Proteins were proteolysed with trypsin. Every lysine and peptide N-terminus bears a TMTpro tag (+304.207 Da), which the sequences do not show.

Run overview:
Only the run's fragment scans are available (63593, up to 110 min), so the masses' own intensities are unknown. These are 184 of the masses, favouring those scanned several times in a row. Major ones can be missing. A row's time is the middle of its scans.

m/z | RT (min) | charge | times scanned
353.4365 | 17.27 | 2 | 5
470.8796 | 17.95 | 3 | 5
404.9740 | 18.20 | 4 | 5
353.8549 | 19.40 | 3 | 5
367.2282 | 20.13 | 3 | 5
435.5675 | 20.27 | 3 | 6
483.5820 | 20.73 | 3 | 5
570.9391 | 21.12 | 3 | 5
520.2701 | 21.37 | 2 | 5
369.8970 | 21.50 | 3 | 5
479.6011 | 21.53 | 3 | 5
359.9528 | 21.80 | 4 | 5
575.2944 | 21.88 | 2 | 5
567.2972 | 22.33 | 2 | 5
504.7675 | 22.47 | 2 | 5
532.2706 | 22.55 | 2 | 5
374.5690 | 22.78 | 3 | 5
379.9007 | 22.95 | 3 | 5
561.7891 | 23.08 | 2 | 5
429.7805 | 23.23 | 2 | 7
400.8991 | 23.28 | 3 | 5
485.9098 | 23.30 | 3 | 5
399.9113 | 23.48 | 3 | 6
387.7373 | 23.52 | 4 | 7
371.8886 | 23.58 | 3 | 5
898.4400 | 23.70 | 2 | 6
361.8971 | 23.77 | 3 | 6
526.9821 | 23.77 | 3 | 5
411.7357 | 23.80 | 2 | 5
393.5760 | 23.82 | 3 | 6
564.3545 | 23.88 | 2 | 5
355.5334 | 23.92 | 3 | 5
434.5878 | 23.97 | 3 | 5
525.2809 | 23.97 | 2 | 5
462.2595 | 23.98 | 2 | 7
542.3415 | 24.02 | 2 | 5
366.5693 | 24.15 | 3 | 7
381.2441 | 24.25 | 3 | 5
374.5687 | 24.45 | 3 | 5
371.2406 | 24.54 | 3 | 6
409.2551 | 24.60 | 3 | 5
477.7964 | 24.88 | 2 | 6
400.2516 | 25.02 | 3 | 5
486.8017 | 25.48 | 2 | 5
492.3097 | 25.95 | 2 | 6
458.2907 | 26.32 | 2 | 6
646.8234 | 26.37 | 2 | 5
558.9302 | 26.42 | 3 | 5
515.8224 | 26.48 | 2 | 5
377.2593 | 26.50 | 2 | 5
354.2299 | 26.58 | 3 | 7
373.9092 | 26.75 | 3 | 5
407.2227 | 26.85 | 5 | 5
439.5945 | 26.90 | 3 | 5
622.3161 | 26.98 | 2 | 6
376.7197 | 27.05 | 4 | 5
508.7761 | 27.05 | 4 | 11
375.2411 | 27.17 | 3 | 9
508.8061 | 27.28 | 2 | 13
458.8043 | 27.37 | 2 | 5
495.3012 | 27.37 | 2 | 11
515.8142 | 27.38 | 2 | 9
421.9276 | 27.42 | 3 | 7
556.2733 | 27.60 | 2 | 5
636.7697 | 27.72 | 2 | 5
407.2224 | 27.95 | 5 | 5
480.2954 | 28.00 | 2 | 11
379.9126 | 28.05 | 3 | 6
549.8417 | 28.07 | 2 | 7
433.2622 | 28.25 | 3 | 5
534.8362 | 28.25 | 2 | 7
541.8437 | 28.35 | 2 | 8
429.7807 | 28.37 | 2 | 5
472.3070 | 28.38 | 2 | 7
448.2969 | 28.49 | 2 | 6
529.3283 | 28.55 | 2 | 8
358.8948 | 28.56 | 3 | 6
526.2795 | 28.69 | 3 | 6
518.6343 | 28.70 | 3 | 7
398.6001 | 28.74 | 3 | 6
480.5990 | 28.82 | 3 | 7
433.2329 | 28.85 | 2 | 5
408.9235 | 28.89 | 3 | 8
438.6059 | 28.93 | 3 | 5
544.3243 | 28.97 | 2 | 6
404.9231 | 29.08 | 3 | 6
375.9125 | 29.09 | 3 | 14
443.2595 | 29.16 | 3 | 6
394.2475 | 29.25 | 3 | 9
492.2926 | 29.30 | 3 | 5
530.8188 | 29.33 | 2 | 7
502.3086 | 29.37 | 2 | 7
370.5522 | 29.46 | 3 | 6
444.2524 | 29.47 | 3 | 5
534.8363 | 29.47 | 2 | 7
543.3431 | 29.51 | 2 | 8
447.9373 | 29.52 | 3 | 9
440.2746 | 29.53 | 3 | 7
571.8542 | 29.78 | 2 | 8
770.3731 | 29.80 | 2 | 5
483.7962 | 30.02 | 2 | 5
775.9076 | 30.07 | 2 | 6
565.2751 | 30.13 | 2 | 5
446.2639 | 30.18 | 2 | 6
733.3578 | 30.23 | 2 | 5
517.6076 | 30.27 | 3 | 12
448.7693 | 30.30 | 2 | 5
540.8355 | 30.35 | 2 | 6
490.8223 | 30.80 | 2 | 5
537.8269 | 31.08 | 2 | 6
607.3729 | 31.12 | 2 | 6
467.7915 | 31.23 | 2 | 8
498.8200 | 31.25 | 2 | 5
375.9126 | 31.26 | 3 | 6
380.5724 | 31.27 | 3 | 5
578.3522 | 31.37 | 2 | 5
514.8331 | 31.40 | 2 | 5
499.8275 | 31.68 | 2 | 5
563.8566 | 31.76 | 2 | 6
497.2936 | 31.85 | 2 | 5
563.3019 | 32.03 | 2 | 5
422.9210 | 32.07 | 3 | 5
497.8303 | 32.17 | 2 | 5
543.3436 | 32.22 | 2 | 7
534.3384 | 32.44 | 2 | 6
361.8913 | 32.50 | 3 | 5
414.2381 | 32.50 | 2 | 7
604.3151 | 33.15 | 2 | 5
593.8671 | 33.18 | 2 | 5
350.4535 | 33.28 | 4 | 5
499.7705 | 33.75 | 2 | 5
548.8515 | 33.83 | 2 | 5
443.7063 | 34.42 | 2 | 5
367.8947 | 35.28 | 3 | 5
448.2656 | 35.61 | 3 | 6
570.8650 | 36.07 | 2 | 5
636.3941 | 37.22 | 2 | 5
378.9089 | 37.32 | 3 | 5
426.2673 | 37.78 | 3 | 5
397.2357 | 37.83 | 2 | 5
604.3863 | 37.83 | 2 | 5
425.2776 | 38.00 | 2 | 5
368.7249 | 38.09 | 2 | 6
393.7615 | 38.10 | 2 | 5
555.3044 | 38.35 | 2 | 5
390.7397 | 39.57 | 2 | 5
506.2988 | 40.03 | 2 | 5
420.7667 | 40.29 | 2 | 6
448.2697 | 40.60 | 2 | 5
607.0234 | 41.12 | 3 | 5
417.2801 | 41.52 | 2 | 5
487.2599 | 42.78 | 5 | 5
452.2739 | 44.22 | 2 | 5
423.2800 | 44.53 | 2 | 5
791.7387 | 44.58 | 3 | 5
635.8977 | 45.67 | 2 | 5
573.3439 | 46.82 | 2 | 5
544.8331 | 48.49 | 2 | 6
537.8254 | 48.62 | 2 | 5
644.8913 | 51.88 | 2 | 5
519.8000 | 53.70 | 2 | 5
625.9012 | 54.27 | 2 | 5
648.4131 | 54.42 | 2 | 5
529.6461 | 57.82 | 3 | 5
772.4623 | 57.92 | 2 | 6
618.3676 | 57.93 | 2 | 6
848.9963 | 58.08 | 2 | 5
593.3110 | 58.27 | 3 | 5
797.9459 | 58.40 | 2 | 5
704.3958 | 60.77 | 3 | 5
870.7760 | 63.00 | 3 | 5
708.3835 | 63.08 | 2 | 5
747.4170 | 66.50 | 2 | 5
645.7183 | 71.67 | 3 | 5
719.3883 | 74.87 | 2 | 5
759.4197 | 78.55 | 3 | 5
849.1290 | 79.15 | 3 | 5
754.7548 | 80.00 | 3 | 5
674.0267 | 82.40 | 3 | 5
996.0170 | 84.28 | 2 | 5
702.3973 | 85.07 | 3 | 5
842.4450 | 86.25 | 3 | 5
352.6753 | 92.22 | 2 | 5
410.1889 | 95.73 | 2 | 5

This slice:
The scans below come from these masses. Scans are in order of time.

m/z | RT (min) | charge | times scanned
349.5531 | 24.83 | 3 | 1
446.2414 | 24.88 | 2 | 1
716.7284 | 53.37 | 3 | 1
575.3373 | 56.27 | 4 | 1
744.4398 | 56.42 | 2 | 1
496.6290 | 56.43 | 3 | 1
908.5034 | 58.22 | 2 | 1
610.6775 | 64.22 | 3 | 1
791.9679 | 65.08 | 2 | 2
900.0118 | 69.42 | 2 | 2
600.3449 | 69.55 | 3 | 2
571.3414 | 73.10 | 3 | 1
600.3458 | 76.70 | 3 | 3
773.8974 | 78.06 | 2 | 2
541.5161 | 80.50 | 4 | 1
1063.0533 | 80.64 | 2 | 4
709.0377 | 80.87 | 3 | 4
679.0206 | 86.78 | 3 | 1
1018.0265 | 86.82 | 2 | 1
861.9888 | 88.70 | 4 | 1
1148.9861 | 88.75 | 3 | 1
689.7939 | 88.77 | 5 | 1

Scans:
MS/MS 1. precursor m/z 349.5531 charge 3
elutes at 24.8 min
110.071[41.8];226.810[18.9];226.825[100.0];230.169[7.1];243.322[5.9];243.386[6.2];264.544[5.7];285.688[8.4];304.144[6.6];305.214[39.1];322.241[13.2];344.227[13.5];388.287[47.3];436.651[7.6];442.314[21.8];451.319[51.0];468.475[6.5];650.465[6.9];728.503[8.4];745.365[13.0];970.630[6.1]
Peptide call: no confident match

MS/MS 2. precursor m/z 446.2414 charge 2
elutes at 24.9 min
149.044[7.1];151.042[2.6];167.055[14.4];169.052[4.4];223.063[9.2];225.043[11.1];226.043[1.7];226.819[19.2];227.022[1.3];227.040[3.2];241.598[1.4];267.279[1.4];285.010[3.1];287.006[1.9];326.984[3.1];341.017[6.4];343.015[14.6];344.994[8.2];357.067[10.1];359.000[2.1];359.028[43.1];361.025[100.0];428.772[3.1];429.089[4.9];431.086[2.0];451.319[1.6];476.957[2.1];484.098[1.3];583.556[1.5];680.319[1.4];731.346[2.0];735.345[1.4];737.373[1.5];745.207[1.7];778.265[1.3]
Peptide call: unidentified

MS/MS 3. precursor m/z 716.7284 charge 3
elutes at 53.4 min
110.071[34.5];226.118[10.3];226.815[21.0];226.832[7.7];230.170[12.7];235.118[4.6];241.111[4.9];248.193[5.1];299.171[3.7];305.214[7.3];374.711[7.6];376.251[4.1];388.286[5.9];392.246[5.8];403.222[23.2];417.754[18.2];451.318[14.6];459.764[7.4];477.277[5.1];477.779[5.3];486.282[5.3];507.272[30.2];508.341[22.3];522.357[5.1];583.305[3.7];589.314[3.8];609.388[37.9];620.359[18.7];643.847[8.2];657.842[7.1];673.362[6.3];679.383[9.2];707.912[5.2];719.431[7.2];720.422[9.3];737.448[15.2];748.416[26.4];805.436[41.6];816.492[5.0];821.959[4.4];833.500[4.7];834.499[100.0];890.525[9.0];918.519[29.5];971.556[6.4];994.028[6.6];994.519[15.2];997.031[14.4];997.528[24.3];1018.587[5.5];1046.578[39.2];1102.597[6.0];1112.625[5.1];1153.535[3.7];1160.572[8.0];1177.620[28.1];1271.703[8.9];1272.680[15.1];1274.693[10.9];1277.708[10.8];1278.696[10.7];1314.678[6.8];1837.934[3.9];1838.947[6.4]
Peptide call: SDIQGLQMHPQTGK
Chance of being right: 0.99
Other possibilities: none
Interpreted peaks:
110.071  Imm-H
226.118  internal-PQ
235.118  internal-HP
299.171  internal-IQG
305.214  tag ion
392.246  b1
417.754  y5++
451.318  y1
477.277  y6-H2O++
477.779  y6-H2O++ iso1
486.282  y6++
507.272  b2
508.341  y2
609.388  y3
620.359  b3
657.842  b9++
719.431  y4-H2O
720.422  y4-NH3
737.448  y4
748.416  b4
805.436  b5
816.492  y5-H2O
834.499  y5
890.525  a6
918.519  b6
971.556  y6
1018.587  a7
1046.578  b7
1102.597  y7
1177.620  b8
1314.678  b9

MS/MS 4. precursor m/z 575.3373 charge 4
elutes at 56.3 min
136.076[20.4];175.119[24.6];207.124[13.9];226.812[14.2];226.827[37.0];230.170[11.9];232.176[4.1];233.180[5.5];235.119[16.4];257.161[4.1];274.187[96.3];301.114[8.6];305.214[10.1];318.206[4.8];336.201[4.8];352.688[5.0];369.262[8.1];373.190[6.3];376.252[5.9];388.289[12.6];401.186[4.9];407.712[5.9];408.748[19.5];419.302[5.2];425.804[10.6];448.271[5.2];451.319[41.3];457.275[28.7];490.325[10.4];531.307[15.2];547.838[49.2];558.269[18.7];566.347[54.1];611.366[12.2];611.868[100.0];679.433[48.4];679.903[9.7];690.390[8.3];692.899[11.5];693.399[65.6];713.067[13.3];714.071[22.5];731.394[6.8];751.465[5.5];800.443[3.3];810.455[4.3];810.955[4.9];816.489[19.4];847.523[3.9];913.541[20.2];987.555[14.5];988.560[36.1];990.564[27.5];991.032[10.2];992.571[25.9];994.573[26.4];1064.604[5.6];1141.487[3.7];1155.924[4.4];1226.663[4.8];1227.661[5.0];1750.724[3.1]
Peptide call: KLEDQYPHLDK
Chance of being right: 0.99
Other possibilities: none
Interpreted peaks:
136.076  Imm-Y
207.124  internal-PH-CO
235.119  internal-PH
305.214  tag ion
369.262  b1++
408.748  y4++
425.804  b2++
448.271  y5-H2O++
451.319  y1
457.275  y5++
490.325  b3++
547.838  b4++
566.347  y2
611.868  b5++
679.433  y3
693.399  b6++
810.455  b8++
810.955  b8++ iso1
816.489  y4
913.541  y5

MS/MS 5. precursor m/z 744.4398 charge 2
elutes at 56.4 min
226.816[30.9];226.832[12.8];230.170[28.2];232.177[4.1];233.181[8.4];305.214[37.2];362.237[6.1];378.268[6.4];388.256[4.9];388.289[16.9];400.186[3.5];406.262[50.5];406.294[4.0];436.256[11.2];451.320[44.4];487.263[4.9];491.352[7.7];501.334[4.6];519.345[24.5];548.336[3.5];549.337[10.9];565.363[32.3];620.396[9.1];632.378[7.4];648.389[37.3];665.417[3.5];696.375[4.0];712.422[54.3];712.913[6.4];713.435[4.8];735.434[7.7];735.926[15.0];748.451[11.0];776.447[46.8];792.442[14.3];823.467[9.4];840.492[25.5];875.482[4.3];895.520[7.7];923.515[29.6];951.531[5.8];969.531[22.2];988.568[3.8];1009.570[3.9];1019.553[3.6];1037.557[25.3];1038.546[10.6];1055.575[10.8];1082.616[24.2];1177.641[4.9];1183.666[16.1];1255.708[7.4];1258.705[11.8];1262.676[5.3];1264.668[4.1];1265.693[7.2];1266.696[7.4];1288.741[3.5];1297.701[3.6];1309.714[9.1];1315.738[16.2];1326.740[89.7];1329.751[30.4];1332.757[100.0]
Peptide call: TIEQFNK
Chance of being right: 0.99
Other possibilities: none
Interpreted peaks:
305.214  tag ion
378.268  a1
406.262  b1
451.320  y1
491.352  a2
501.334  b2-H2O
519.345  b2
548.336  y2-NH3
565.363  y2
620.396  a3
648.389  b3
735.434  prec-H2O++
735.926  prec-NH3++
748.451  a4
776.447  b4
823.467  y4-NH3
840.492  y4
895.520  a5
923.515  b5
969.531  y5
1009.570  a6
1019.553  b6-H2O
1037.557  b6
1082.616  y6

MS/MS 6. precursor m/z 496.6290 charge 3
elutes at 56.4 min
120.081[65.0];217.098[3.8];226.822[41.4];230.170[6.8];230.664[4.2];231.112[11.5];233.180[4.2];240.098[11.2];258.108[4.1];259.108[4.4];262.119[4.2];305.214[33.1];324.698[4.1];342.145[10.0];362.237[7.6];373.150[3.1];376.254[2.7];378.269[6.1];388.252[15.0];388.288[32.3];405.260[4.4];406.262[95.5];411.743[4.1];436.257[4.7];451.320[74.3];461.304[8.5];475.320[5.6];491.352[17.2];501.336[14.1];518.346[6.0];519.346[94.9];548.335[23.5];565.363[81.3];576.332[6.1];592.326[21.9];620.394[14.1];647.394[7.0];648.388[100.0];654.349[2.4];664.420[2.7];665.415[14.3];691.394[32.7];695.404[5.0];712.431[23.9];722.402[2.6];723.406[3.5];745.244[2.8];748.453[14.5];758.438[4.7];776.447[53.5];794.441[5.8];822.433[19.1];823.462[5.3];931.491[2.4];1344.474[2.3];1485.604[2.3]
The same neutral mass as scan 5, at another charge and at about the same time. The peaks in common include that scan's b1, b2, b3, b4, y1 and y2.
Peptide call: TIEQFNK
Chance of being right: 0.99
Other possibilities: none
Interpreted peaks:
120.081  Imm-F
240.098  internal-EQ-H2O
258.108  internal-EQ
262.119  internal-FN
305.214  tag ion
378.269  a1
406.262  b1
451.320  y1
491.352  a2
501.336  b2-H2O
519.346  b2
548.335  y2-NH3
565.363  y2
620.394  a3
648.388  b3
695.404  y3-NH3
712.431  y3
748.453  a4
758.438  b4-H2O
776.447  b4
823.462  y4-NH3

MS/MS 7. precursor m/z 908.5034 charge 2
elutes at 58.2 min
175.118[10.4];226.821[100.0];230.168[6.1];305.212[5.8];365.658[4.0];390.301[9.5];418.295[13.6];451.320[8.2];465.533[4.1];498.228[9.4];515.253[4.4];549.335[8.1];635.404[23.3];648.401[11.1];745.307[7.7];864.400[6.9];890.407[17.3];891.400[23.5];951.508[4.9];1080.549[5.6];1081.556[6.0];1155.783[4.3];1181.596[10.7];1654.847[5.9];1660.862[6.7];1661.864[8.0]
Peptide call: IMVSSEETPSK
Chance of being right: 0.99
Other possibilities: none
Interpreted peaks:
305.212  tag ion
390.301  a1
418.295  b1
451.320  y1
549.335  b2
635.404  y3
648.401  b3
951.508  b6
1080.549  b7
1081.556  y7
1181.596  b8

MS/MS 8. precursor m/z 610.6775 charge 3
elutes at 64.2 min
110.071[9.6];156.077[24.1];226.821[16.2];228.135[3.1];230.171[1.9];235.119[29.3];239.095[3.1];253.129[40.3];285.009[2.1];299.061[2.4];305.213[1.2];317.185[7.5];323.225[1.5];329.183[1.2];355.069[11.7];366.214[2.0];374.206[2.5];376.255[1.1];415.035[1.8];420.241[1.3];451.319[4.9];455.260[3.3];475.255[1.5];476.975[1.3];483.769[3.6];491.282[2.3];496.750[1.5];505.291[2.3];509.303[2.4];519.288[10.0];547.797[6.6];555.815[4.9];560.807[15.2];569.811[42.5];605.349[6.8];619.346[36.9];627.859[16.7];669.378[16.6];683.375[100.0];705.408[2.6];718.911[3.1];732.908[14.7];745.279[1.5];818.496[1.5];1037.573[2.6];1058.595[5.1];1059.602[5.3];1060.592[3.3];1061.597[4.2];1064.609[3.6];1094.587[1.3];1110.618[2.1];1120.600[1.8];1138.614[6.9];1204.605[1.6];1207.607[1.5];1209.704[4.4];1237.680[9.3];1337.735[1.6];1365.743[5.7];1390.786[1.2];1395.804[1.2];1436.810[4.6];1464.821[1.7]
Peptide call: RGDYLGATVQVIPH
Chance of being right: 0.99
Other possibilities: none
Interpreted peaks:
110.071  Imm-H
156.077  y1
228.135  internal-VQ
235.119  y2-H2O
253.129  y2
305.213  tag ion
317.185  b3++
329.183  internal-TVQ
366.214  y3
455.260  b5++
475.255  b6-NH3++
483.769  b6++
519.288  b7++
560.807  b8-H2O++
569.811  b8++
619.346  b9++
683.375  b10++
732.908  b11++
1037.573  b7
1110.618  a8
1120.600  b8-H2O
1138.614  b8
1237.680  b9
1365.743  b10
1436.810  a11
1464.821  b11

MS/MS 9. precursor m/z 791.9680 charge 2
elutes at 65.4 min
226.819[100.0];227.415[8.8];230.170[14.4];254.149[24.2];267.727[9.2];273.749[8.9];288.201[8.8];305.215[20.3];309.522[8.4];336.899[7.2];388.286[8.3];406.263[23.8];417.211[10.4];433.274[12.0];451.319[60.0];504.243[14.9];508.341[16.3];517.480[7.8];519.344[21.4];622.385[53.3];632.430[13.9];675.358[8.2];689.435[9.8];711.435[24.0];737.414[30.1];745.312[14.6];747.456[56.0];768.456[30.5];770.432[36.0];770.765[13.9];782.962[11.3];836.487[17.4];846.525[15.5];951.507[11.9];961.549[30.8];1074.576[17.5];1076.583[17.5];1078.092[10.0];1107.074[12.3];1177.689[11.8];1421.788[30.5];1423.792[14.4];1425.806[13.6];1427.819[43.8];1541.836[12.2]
Peptide call: TLLDVN[+0.9840]GNK
Chance of being right: 0.99
Other possibilities: none
Interpreted peaks:
305.215  tag ion
406.263  b1
451.319  y1
519.344  b2
622.385  y3
632.430  b3
737.414  y4
747.456  b4
782.962  prec-H2O++
836.487  y5
846.525  b5
951.507  y6
961.549  b6
1177.689  y8

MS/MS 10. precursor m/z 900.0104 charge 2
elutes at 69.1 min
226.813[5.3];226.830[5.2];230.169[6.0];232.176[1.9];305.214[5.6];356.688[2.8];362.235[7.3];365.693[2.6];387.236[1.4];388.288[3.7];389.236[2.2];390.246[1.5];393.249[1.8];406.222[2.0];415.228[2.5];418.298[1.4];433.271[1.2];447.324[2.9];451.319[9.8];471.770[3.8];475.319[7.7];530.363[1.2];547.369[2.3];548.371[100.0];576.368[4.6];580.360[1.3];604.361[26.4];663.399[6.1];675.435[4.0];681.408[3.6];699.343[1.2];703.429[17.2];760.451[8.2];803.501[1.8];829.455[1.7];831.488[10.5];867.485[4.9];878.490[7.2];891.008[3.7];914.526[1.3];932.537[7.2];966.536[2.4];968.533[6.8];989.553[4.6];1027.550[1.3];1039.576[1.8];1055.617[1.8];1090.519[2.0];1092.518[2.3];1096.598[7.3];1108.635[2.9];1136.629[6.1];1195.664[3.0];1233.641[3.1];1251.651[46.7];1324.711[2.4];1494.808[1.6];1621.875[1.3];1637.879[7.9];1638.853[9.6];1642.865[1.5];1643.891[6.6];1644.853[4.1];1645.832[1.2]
Peptide call: GLEVGATGFDPK
Chance of being right: 0.99
Other possibilities: none
Interpreted peaks:
305.214  tag ion
362.235  b1
447.324  a2
451.319  y1
475.319  b2
530.363  y2-H2O
548.371  y2
576.368  a3
604.361  b3
663.399  y3
675.435  a4
703.429  b4
760.451  b5
831.488  b6
867.485  y5
891.008  prec-H2O++
914.526  b7-H2O
932.537  b7
968.533  y6
989.553  b8
1039.576  y7
1096.598  y8
1108.635  a9
1136.629  b9
1195.664  y9
1233.641  b10-H2O
1251.651  b10
1324.711  y10

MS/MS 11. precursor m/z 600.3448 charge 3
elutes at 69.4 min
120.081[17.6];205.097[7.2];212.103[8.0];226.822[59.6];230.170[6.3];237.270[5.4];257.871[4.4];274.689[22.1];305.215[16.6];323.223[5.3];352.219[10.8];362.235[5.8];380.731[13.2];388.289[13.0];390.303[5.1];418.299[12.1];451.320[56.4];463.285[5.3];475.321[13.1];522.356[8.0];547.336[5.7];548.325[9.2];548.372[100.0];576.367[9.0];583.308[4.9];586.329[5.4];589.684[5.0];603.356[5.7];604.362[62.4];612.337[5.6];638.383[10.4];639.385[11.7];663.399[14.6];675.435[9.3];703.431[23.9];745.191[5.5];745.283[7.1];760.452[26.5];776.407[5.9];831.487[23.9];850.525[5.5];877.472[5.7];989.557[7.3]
Same neutral mass as scan 10, in a different charge state and at about the same time. Recurring here: that scan's b3, b4, b5, b6, b8, y1, y2 and y3.
Peptide call: GLEVGATGFDPK
Chance of being right: 0.99
Other possibilities: none
Interpreted peaks:
120.081  Imm-F
205.097  internal-GF
274.689  y2++
305.215  tag ion
362.235  b1
451.320  y1
475.321  b2
548.372  y2
576.367  a3
604.362  b3
663.399  y3
675.435  a4
703.431  b4
760.452  b5
831.487  b6
989.557  b8

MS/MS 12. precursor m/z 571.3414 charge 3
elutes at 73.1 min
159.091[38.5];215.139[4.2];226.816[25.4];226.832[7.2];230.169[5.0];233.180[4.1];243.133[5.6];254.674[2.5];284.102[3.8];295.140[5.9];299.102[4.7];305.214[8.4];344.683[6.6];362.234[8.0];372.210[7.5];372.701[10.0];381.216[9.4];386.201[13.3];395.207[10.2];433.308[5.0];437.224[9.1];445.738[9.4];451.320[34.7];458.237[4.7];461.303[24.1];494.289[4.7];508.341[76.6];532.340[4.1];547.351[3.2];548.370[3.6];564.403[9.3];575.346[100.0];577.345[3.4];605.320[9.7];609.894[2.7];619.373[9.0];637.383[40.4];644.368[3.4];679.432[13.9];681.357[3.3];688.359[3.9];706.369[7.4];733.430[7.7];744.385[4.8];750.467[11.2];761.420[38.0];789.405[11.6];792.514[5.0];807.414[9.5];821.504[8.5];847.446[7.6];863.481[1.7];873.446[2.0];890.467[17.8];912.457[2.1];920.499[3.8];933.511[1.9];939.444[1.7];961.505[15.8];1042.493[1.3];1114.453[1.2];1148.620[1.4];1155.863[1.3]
Peptide call: DGQTTLLDLK
Chance of being right: 0.99
Other possibilities: none
Interpreted peaks:
305.214  tag ion
433.308  y1-H2O
451.320  y1
564.403  y2
605.320  b3
679.432  y3
688.359  b4-H2O
706.369  b4
789.405  b5-H2O
792.514  y4
807.414  b5
920.499  b6
1148.620  b8
Likely interfering peptide: GVNWEALEGK [z=3] - b2 461.303, y2 508.341, b3 575.346, y3 637.383, y4 750.467, b4 761.420, y5 821.504, b5 890.467, b6 961.505

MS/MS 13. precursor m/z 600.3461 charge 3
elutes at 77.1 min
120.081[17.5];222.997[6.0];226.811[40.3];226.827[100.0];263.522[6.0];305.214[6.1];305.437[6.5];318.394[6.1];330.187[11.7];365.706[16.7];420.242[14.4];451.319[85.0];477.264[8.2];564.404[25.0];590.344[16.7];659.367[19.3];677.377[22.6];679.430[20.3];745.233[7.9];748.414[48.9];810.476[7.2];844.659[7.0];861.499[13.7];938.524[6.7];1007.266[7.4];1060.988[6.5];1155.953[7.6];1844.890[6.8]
Peptide call: DGISALQMDIK
Chance of being right: 0.99
Other possibilities: none
Interpreted peaks:
305.214  tag ion
420.242  b1
451.319  y1
477.264  b2
564.404  y2
590.344  b3
659.367  b4-H2O
677.377  b4
679.430  y3
748.414  b5
810.476  y4
861.499  b6
938.524  y5

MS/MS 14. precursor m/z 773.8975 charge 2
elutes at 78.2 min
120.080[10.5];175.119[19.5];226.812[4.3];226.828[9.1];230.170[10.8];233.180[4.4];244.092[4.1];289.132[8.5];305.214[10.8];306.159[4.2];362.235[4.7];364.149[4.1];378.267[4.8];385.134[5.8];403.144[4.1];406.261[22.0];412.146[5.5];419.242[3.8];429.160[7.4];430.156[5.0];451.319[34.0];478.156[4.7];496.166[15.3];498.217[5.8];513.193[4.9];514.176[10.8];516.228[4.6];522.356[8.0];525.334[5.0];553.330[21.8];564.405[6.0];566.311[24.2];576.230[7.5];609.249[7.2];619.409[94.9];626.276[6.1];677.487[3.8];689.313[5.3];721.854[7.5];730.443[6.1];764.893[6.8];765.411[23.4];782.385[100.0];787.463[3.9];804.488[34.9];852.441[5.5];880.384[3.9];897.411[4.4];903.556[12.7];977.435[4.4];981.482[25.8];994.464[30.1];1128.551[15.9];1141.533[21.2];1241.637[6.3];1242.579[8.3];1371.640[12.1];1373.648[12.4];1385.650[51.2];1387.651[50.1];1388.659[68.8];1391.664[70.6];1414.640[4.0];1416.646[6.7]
Peptide call: TFPDSEFLMR
Chance of being right: 0.99
Other possibilities: none
Interpreted peaks:
120.080  Imm-F
175.119  y1
289.132  y2-NH3
305.214  tag ion
306.159  y2
364.149  internal-SEF
378.267  a1
406.261  b1
419.242  y3
429.160  internal-PDSE
525.334  a2
553.330  b2
566.311  y4
576.230  internal-PDSEF
689.313  internal-PDSEFL
764.893  prec-H2O++
765.411  b4
782.385  y6
852.441  b5
880.384  y7-NH3
897.411  y7
977.435  y8-NH3
981.482  b6
994.464  y8
1128.551  b7
1141.533  y9
1241.637  b8

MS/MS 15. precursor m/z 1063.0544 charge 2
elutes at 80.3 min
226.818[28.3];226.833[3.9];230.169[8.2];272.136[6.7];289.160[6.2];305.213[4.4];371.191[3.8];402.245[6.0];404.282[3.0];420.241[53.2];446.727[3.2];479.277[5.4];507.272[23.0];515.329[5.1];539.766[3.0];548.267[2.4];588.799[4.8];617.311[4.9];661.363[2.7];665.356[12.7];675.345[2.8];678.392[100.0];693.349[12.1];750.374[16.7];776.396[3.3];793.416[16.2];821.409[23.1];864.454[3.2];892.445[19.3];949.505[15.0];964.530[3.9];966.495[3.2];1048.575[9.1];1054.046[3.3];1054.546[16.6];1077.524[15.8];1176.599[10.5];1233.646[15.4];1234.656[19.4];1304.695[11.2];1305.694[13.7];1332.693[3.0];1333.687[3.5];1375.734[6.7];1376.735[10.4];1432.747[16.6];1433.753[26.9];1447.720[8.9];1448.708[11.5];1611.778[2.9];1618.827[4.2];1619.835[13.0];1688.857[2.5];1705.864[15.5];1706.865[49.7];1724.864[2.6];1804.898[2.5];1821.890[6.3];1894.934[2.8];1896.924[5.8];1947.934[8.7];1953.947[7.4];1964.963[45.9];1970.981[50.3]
Peptide call: DSWGAAGQVGVDYLINR
Chance of being right: 0.99
Other possibilities: none
Interpreted peaks:
272.136  y2-NH3
289.160  y2
305.213  tag ion
371.191  internal-VGVD
402.245  y3
420.241  b1
479.277  a2
507.272  b2
515.329  y4
661.363  y5-NH3
665.356  a3
675.345  b3-H2O
678.392  y5
693.349  b3
750.374  b4
776.396  y6-NH3
793.416  y6
821.409  b5
864.454  a6
892.445  b6
949.505  y8
1048.575  y9
1054.046  prec-H2O++
1054.546  prec-NH3++
1077.524  b8
1176.599  b9
1233.646  y11
1234.656  y11 iso1
1304.695  y12
1305.694  y12 iso1
1332.693  b11
1333.687  b11 iso1
1375.734  y13
1376.735  y13 iso1
1432.747  y14
1433.753  y14 iso1
1447.720  b12
1618.827  y15
1688.857  y16-NH3
1705.864  y16

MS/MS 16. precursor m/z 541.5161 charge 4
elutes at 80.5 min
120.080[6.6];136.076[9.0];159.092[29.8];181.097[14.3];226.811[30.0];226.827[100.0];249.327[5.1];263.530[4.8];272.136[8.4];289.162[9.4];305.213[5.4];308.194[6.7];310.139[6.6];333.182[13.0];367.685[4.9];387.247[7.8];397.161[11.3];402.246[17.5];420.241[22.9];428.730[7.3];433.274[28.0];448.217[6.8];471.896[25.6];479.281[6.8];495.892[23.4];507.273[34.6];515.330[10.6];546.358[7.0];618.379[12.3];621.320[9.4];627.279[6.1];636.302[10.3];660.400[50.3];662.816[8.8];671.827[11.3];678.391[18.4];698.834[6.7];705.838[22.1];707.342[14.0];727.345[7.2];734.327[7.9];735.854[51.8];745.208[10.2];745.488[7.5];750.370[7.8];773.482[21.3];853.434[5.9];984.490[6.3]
Relative to scan 15, the neutral mass is about 37.94 Da heavier. Shared peaks include that scan's b1, b2, b4, y2, y3, y4 and y5.
Peptide call: DSWGAAGQVGVDYLINR, carrying a calcium ion in place of two protons (+37.947 Da) at an undetermined site
Chance of being right: 0.90
Other possibilities: none
Interpreted peaks:
136.076  Imm-Y
159.092  Imm-W
272.136  y2-NH3
289.162  y2
305.213  tag ion
402.246  y3
420.241  b1
479.281  a2
507.273  b2
515.330  y4
636.302  y11++
662.816  y12-H2O++
671.827  y12++
678.391  y5
698.834  y13-NH3++
707.342  y13++
727.345  y14-NH3++
735.854  y14++
750.370  b4

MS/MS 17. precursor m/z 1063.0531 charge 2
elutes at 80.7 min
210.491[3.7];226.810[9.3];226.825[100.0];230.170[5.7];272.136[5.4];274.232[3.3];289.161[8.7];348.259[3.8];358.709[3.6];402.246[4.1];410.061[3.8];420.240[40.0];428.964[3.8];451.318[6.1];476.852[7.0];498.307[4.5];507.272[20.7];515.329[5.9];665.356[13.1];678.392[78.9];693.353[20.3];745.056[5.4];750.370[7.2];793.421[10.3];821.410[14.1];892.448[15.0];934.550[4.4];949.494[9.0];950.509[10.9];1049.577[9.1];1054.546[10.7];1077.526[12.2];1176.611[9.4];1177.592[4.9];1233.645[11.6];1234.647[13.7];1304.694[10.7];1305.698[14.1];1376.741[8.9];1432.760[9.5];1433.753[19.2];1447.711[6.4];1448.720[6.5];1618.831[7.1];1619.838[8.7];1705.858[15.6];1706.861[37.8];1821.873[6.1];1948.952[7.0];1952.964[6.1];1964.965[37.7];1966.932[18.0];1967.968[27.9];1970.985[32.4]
Same precursor as scan 15 and at about the same time. The peaks in common include scan 15's y4, y5, y6, y11, y12, y14, y15 and y16.
Peptide call: DSWGAAGQVGVDYLINR
Chance of being right: 0.99
Other possibilities: none
Interpreted peaks:
272.136  y2-NH3
289.161  y2
402.246  y3
420.240  b1
498.307  y4-NH3
507.272  b2
515.329  y4
665.356  a3
678.392  y5
693.353  b3
750.370  b4
793.421  y6
821.410  b5
892.448  b6
1054.546  prec-NH3++
1077.526  b8
1233.645  y11
1234.647  y11 iso1
1304.694  y12
1305.698  y12 iso1
1432.760  y14
1447.711  b12
1448.720  b12 iso1
1618.831  y15
1619.838  y15 iso1
1705.858  y16

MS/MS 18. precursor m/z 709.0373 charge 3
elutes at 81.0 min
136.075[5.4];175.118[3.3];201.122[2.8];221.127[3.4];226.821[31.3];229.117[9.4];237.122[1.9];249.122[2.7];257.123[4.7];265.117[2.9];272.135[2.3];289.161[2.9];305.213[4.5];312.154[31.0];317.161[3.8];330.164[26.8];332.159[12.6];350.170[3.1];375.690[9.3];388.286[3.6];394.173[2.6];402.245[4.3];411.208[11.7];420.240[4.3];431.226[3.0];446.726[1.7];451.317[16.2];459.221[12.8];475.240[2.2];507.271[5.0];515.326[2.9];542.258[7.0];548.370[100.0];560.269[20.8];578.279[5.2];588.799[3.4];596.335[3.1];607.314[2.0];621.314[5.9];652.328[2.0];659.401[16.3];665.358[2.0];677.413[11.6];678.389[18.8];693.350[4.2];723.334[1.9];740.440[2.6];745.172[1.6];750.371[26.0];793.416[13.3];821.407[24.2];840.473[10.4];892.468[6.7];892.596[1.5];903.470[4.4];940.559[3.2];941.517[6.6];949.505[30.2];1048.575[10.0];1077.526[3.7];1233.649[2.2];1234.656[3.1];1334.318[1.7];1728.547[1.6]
The same neutral mass as scan 17, at another charge and at about the same time. Recurring here: scan 17's b5, b8, y2, y3, y4, y5, y6 and y11.
Peptide call: DSWGAAGQVGVDYLINR
Chance of being right: 0.99
Other possibilities: none
Interpreted peaks:
136.075  Imm-Y
175.118  y1
257.123  internal-AGQ
272.135  y2-NH3
289.161  y2
305.213  tag ion
402.245  y3
420.240  b1
507.271  b2
515.326  y4
665.358  a3
678.389  y5
693.350  b3
750.371  b4
793.416  y6
821.407  b5
949.505  y8
1048.575  y9
1077.526  b8
1233.649  y11
1234.656  y11 iso1

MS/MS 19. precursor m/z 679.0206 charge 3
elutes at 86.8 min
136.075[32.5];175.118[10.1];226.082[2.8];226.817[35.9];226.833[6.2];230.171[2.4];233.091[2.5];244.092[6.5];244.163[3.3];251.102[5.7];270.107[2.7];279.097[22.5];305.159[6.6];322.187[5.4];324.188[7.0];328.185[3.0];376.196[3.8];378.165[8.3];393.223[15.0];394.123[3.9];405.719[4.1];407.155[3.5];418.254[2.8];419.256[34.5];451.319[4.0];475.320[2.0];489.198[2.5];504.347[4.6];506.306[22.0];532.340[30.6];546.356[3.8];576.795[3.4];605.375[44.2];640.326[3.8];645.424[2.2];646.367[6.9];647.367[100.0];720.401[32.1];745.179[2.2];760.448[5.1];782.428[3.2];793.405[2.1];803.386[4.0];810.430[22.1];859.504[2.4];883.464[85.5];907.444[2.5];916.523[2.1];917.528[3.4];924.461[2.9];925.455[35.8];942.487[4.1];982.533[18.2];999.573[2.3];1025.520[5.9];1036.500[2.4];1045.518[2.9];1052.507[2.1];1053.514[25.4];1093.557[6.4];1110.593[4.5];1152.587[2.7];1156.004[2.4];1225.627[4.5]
Peptide call: NIDYDQVYDVLAFR
Chance of being right: 0.99
Other possibilities: none
Interpreted peaks:
136.075  Imm-Y
175.118  y1
244.092  internal-DQ
251.102  internal-DY-CO
279.097  internal-DY
305.159  y2-NH3
322.187  y2
328.185  internal-DVL
376.196  y3-NH3
378.165  internal-VYD
393.223  y3
394.123  internal-DYD
407.155  internal-YDQ
419.256  b1
504.347  a2
506.306  y4
532.340  b2
605.375  y5
647.367  b3
720.401  y6
793.405  b4-NH3
810.430  b4
883.464  y7
907.444  b5-H2O
925.455  b5
982.533  y8
1025.520  a6
1053.514  b6
1093.557  y9-NH3
1110.593  y9
1152.587  b7
1225.627  y10

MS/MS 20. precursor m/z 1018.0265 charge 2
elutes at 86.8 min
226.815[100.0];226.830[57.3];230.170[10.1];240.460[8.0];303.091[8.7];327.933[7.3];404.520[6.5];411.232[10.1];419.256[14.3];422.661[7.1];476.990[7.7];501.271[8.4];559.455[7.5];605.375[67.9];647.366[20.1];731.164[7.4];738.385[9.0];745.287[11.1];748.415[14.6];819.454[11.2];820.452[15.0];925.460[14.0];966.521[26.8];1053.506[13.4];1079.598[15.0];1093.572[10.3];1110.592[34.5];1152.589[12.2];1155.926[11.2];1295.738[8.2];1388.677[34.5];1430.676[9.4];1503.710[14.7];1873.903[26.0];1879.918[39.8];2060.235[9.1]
The same neutral mass as scan 19, at another charge and at about the same time. Recurring here: scan 19's b1, b3, b5, b6, b7, y5 and y9.
Peptide call: NIDYDQVYDVLAFR
Chance of being right: 0.99
Other possibilities: none
Interpreted peaks:
419.256  b1
605.375  y5
647.366  b3
925.460  b5
1053.506  b6
1093.572  y9-NH3
1110.592  y9
1152.589  b7
1388.677  y11
1430.676  b9
1503.710  y12
Likely interfering peptide: TLNDAFIILDESQNTTIEQM[+15.9949]K [z=3] - b4 748.415, b5 819.454, b6 966.521, b7 1079.598

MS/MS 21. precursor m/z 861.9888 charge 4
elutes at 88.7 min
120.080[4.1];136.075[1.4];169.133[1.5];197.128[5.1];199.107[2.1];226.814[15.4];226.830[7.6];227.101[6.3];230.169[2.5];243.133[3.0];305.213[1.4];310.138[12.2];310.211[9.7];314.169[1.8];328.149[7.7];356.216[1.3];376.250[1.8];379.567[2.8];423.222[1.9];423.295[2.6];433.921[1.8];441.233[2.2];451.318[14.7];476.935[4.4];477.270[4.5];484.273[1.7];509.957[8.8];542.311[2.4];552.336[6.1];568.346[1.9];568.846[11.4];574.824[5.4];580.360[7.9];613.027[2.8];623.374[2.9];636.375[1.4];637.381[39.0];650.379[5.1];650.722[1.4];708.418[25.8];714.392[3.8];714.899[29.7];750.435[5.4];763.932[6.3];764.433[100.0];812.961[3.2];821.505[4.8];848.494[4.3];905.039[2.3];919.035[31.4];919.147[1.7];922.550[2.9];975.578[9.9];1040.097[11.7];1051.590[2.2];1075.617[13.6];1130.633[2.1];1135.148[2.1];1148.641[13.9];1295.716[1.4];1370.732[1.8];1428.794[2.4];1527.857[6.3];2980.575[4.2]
Peptide call: AQAEKYEVPVIIEAFPETLAGEK
Chance of being right: 0.99
Other possibilities: none
Interpreted peaks:
120.080  Imm-F
136.075  Imm-Y
169.133  internal-VP-CO
197.128  internal-VP
199.107  internal-PE-CO
227.101  internal-PE
243.133  internal-IE
305.213  tag ion
310.138  internal-PET-H2O
310.211  internal-PVI
314.169  internal-IEA
328.149  internal-PET
356.216  internal-IIE
376.250  b1
423.295  internal-PVII
441.233  internal-PETL
451.318  y1
552.336  internal-PVIIE
568.846  b5++
574.824  y8++
580.360  y2
623.374  internal-PVIIEA
637.381  y3
650.379  b6++
708.418  y4
714.899  b7++
764.433  b8++
812.961  b9++
821.505  y5
919.035  b11++
922.550  y6
975.578  b12++
1040.097  b13++
1051.590  y7
1075.617  b14++
1130.633  y8-H2O
1148.641  y8
1295.716  y9
1428.794  b7
1527.857  b8

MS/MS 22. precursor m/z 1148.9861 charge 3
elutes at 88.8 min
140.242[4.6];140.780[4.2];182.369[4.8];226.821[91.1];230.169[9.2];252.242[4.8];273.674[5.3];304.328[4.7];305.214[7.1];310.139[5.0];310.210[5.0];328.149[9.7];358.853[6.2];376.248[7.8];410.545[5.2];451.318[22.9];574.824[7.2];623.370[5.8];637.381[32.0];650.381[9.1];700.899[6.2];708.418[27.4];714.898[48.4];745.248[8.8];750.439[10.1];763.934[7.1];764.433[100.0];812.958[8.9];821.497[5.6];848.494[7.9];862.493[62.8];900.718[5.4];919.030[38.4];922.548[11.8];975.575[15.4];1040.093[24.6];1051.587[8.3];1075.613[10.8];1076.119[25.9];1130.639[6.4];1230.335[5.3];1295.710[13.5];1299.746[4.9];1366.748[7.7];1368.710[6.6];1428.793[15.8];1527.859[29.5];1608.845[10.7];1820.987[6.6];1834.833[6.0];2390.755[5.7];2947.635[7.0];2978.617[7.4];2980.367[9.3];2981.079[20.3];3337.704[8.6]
Same neutral mass as scan 21, in a different charge state and at about the same time. Recurring here: scan 21's y1, y3, y4, y5, y6, y7, y8++ and y9.
Peptide call: AQAEKYEVPVIIEAFPETLAGEK
Chance of being right: 0.99
Other possibilities: none
Interpreted peaks:
305.214  tag ion
310.139  internal-PET-H2O
310.210  internal-PVI
328.149  internal-PET
376.248  b1
451.318  y1
574.824  y8++
623.370  internal-PVIIEA
637.381  y3
650.381  b6++
708.418  y4
714.898  b7++
764.433  b8++
812.958  b9++
821.497  y5
862.493  b10++
919.030  b11++
922.548  y6
975.575  b12++
1040.093  b13++
1051.587  y7
1075.613  b14++
1076.119  b14++ iso1
1130.639  y8-H2O
1295.710  y9
1299.746  b6
1366.748  y10
1428.793  b7
1527.859  b8

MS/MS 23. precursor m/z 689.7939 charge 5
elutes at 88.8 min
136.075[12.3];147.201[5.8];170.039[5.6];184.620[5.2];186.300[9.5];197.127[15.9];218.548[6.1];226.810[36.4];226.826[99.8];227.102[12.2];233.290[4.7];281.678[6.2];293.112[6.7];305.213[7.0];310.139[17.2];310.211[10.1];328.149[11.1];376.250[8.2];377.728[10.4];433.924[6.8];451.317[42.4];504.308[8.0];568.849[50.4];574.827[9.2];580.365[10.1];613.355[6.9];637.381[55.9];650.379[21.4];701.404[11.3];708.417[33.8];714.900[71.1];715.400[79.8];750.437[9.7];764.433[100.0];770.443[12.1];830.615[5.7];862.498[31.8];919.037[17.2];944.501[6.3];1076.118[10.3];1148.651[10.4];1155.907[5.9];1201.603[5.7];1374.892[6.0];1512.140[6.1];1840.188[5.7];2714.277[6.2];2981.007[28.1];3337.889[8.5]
Same neutral mass as scan 22, at another charge and at about the same time. Recurring here: scan 22's b7++, b8++, b10++, b11++, y1, y3, y4 and y8++.
Peptide call: AQAEKYEVPVIIEAFPETLAGEK
Chance of being right: 0.99
Other possibilities: none
Interpreted peaks:
136.075  Imm-Y
197.127  internal-VP
227.102  internal-PE
281.678  y2-H2O++
293.112  internal-YE
305.213  tag ion
310.139  internal-PET-H2O
310.211  internal-PVI
328.149  internal-PET
376.250  b1
451.317  y1
504.308  b2
568.849  b5++
574.827  y8++
580.365  y2
637.381  y3
650.379  b6++
708.417  y4
714.900  b7++
715.400  b7++ iso1
764.433  b8++
862.498  b10++
919.037  b11++
1148.651  y8

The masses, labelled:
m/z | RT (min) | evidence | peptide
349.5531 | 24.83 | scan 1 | not assigned
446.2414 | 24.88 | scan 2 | not assigned
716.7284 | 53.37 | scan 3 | SDIQGLQMHPQTGK
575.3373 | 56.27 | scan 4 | KLEDQYPHLDK
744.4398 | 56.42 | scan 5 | TIEQFNK
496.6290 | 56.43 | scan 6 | TIEQFNK
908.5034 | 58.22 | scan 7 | IMVSSEETPSK
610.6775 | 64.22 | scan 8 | RGDYLGATVQVIPH
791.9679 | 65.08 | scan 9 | TLLDVN[+0.9840]GNK
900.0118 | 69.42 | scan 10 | GLEVGATGFDPK
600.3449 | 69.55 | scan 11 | GLEVGATGFDPK
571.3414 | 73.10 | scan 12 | DGQTTLLDLK
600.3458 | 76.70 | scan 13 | DGISALQMDIK
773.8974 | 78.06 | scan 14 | TFPDSEFLMR
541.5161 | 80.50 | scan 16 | DSWGAAGQVGVDYLINR with a calcium ion in place of two protons (+37.947 Da); the site is not settled
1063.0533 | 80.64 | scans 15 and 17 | DSWGAAGQVGVDYLINR
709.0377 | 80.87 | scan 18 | DSWGAAGQVGVDYLINR
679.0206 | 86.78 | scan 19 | NIDYDQVYDVLAFR
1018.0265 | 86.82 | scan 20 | NIDYDQVYDVLAFR
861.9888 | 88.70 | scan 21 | AQAEKYEVPVIIEAFPETLAGEK
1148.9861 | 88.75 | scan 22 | AQAEKYEVPVIIEAFPETLAGEK
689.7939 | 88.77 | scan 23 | AQAEKYEVPVIIEAFPETLAGEK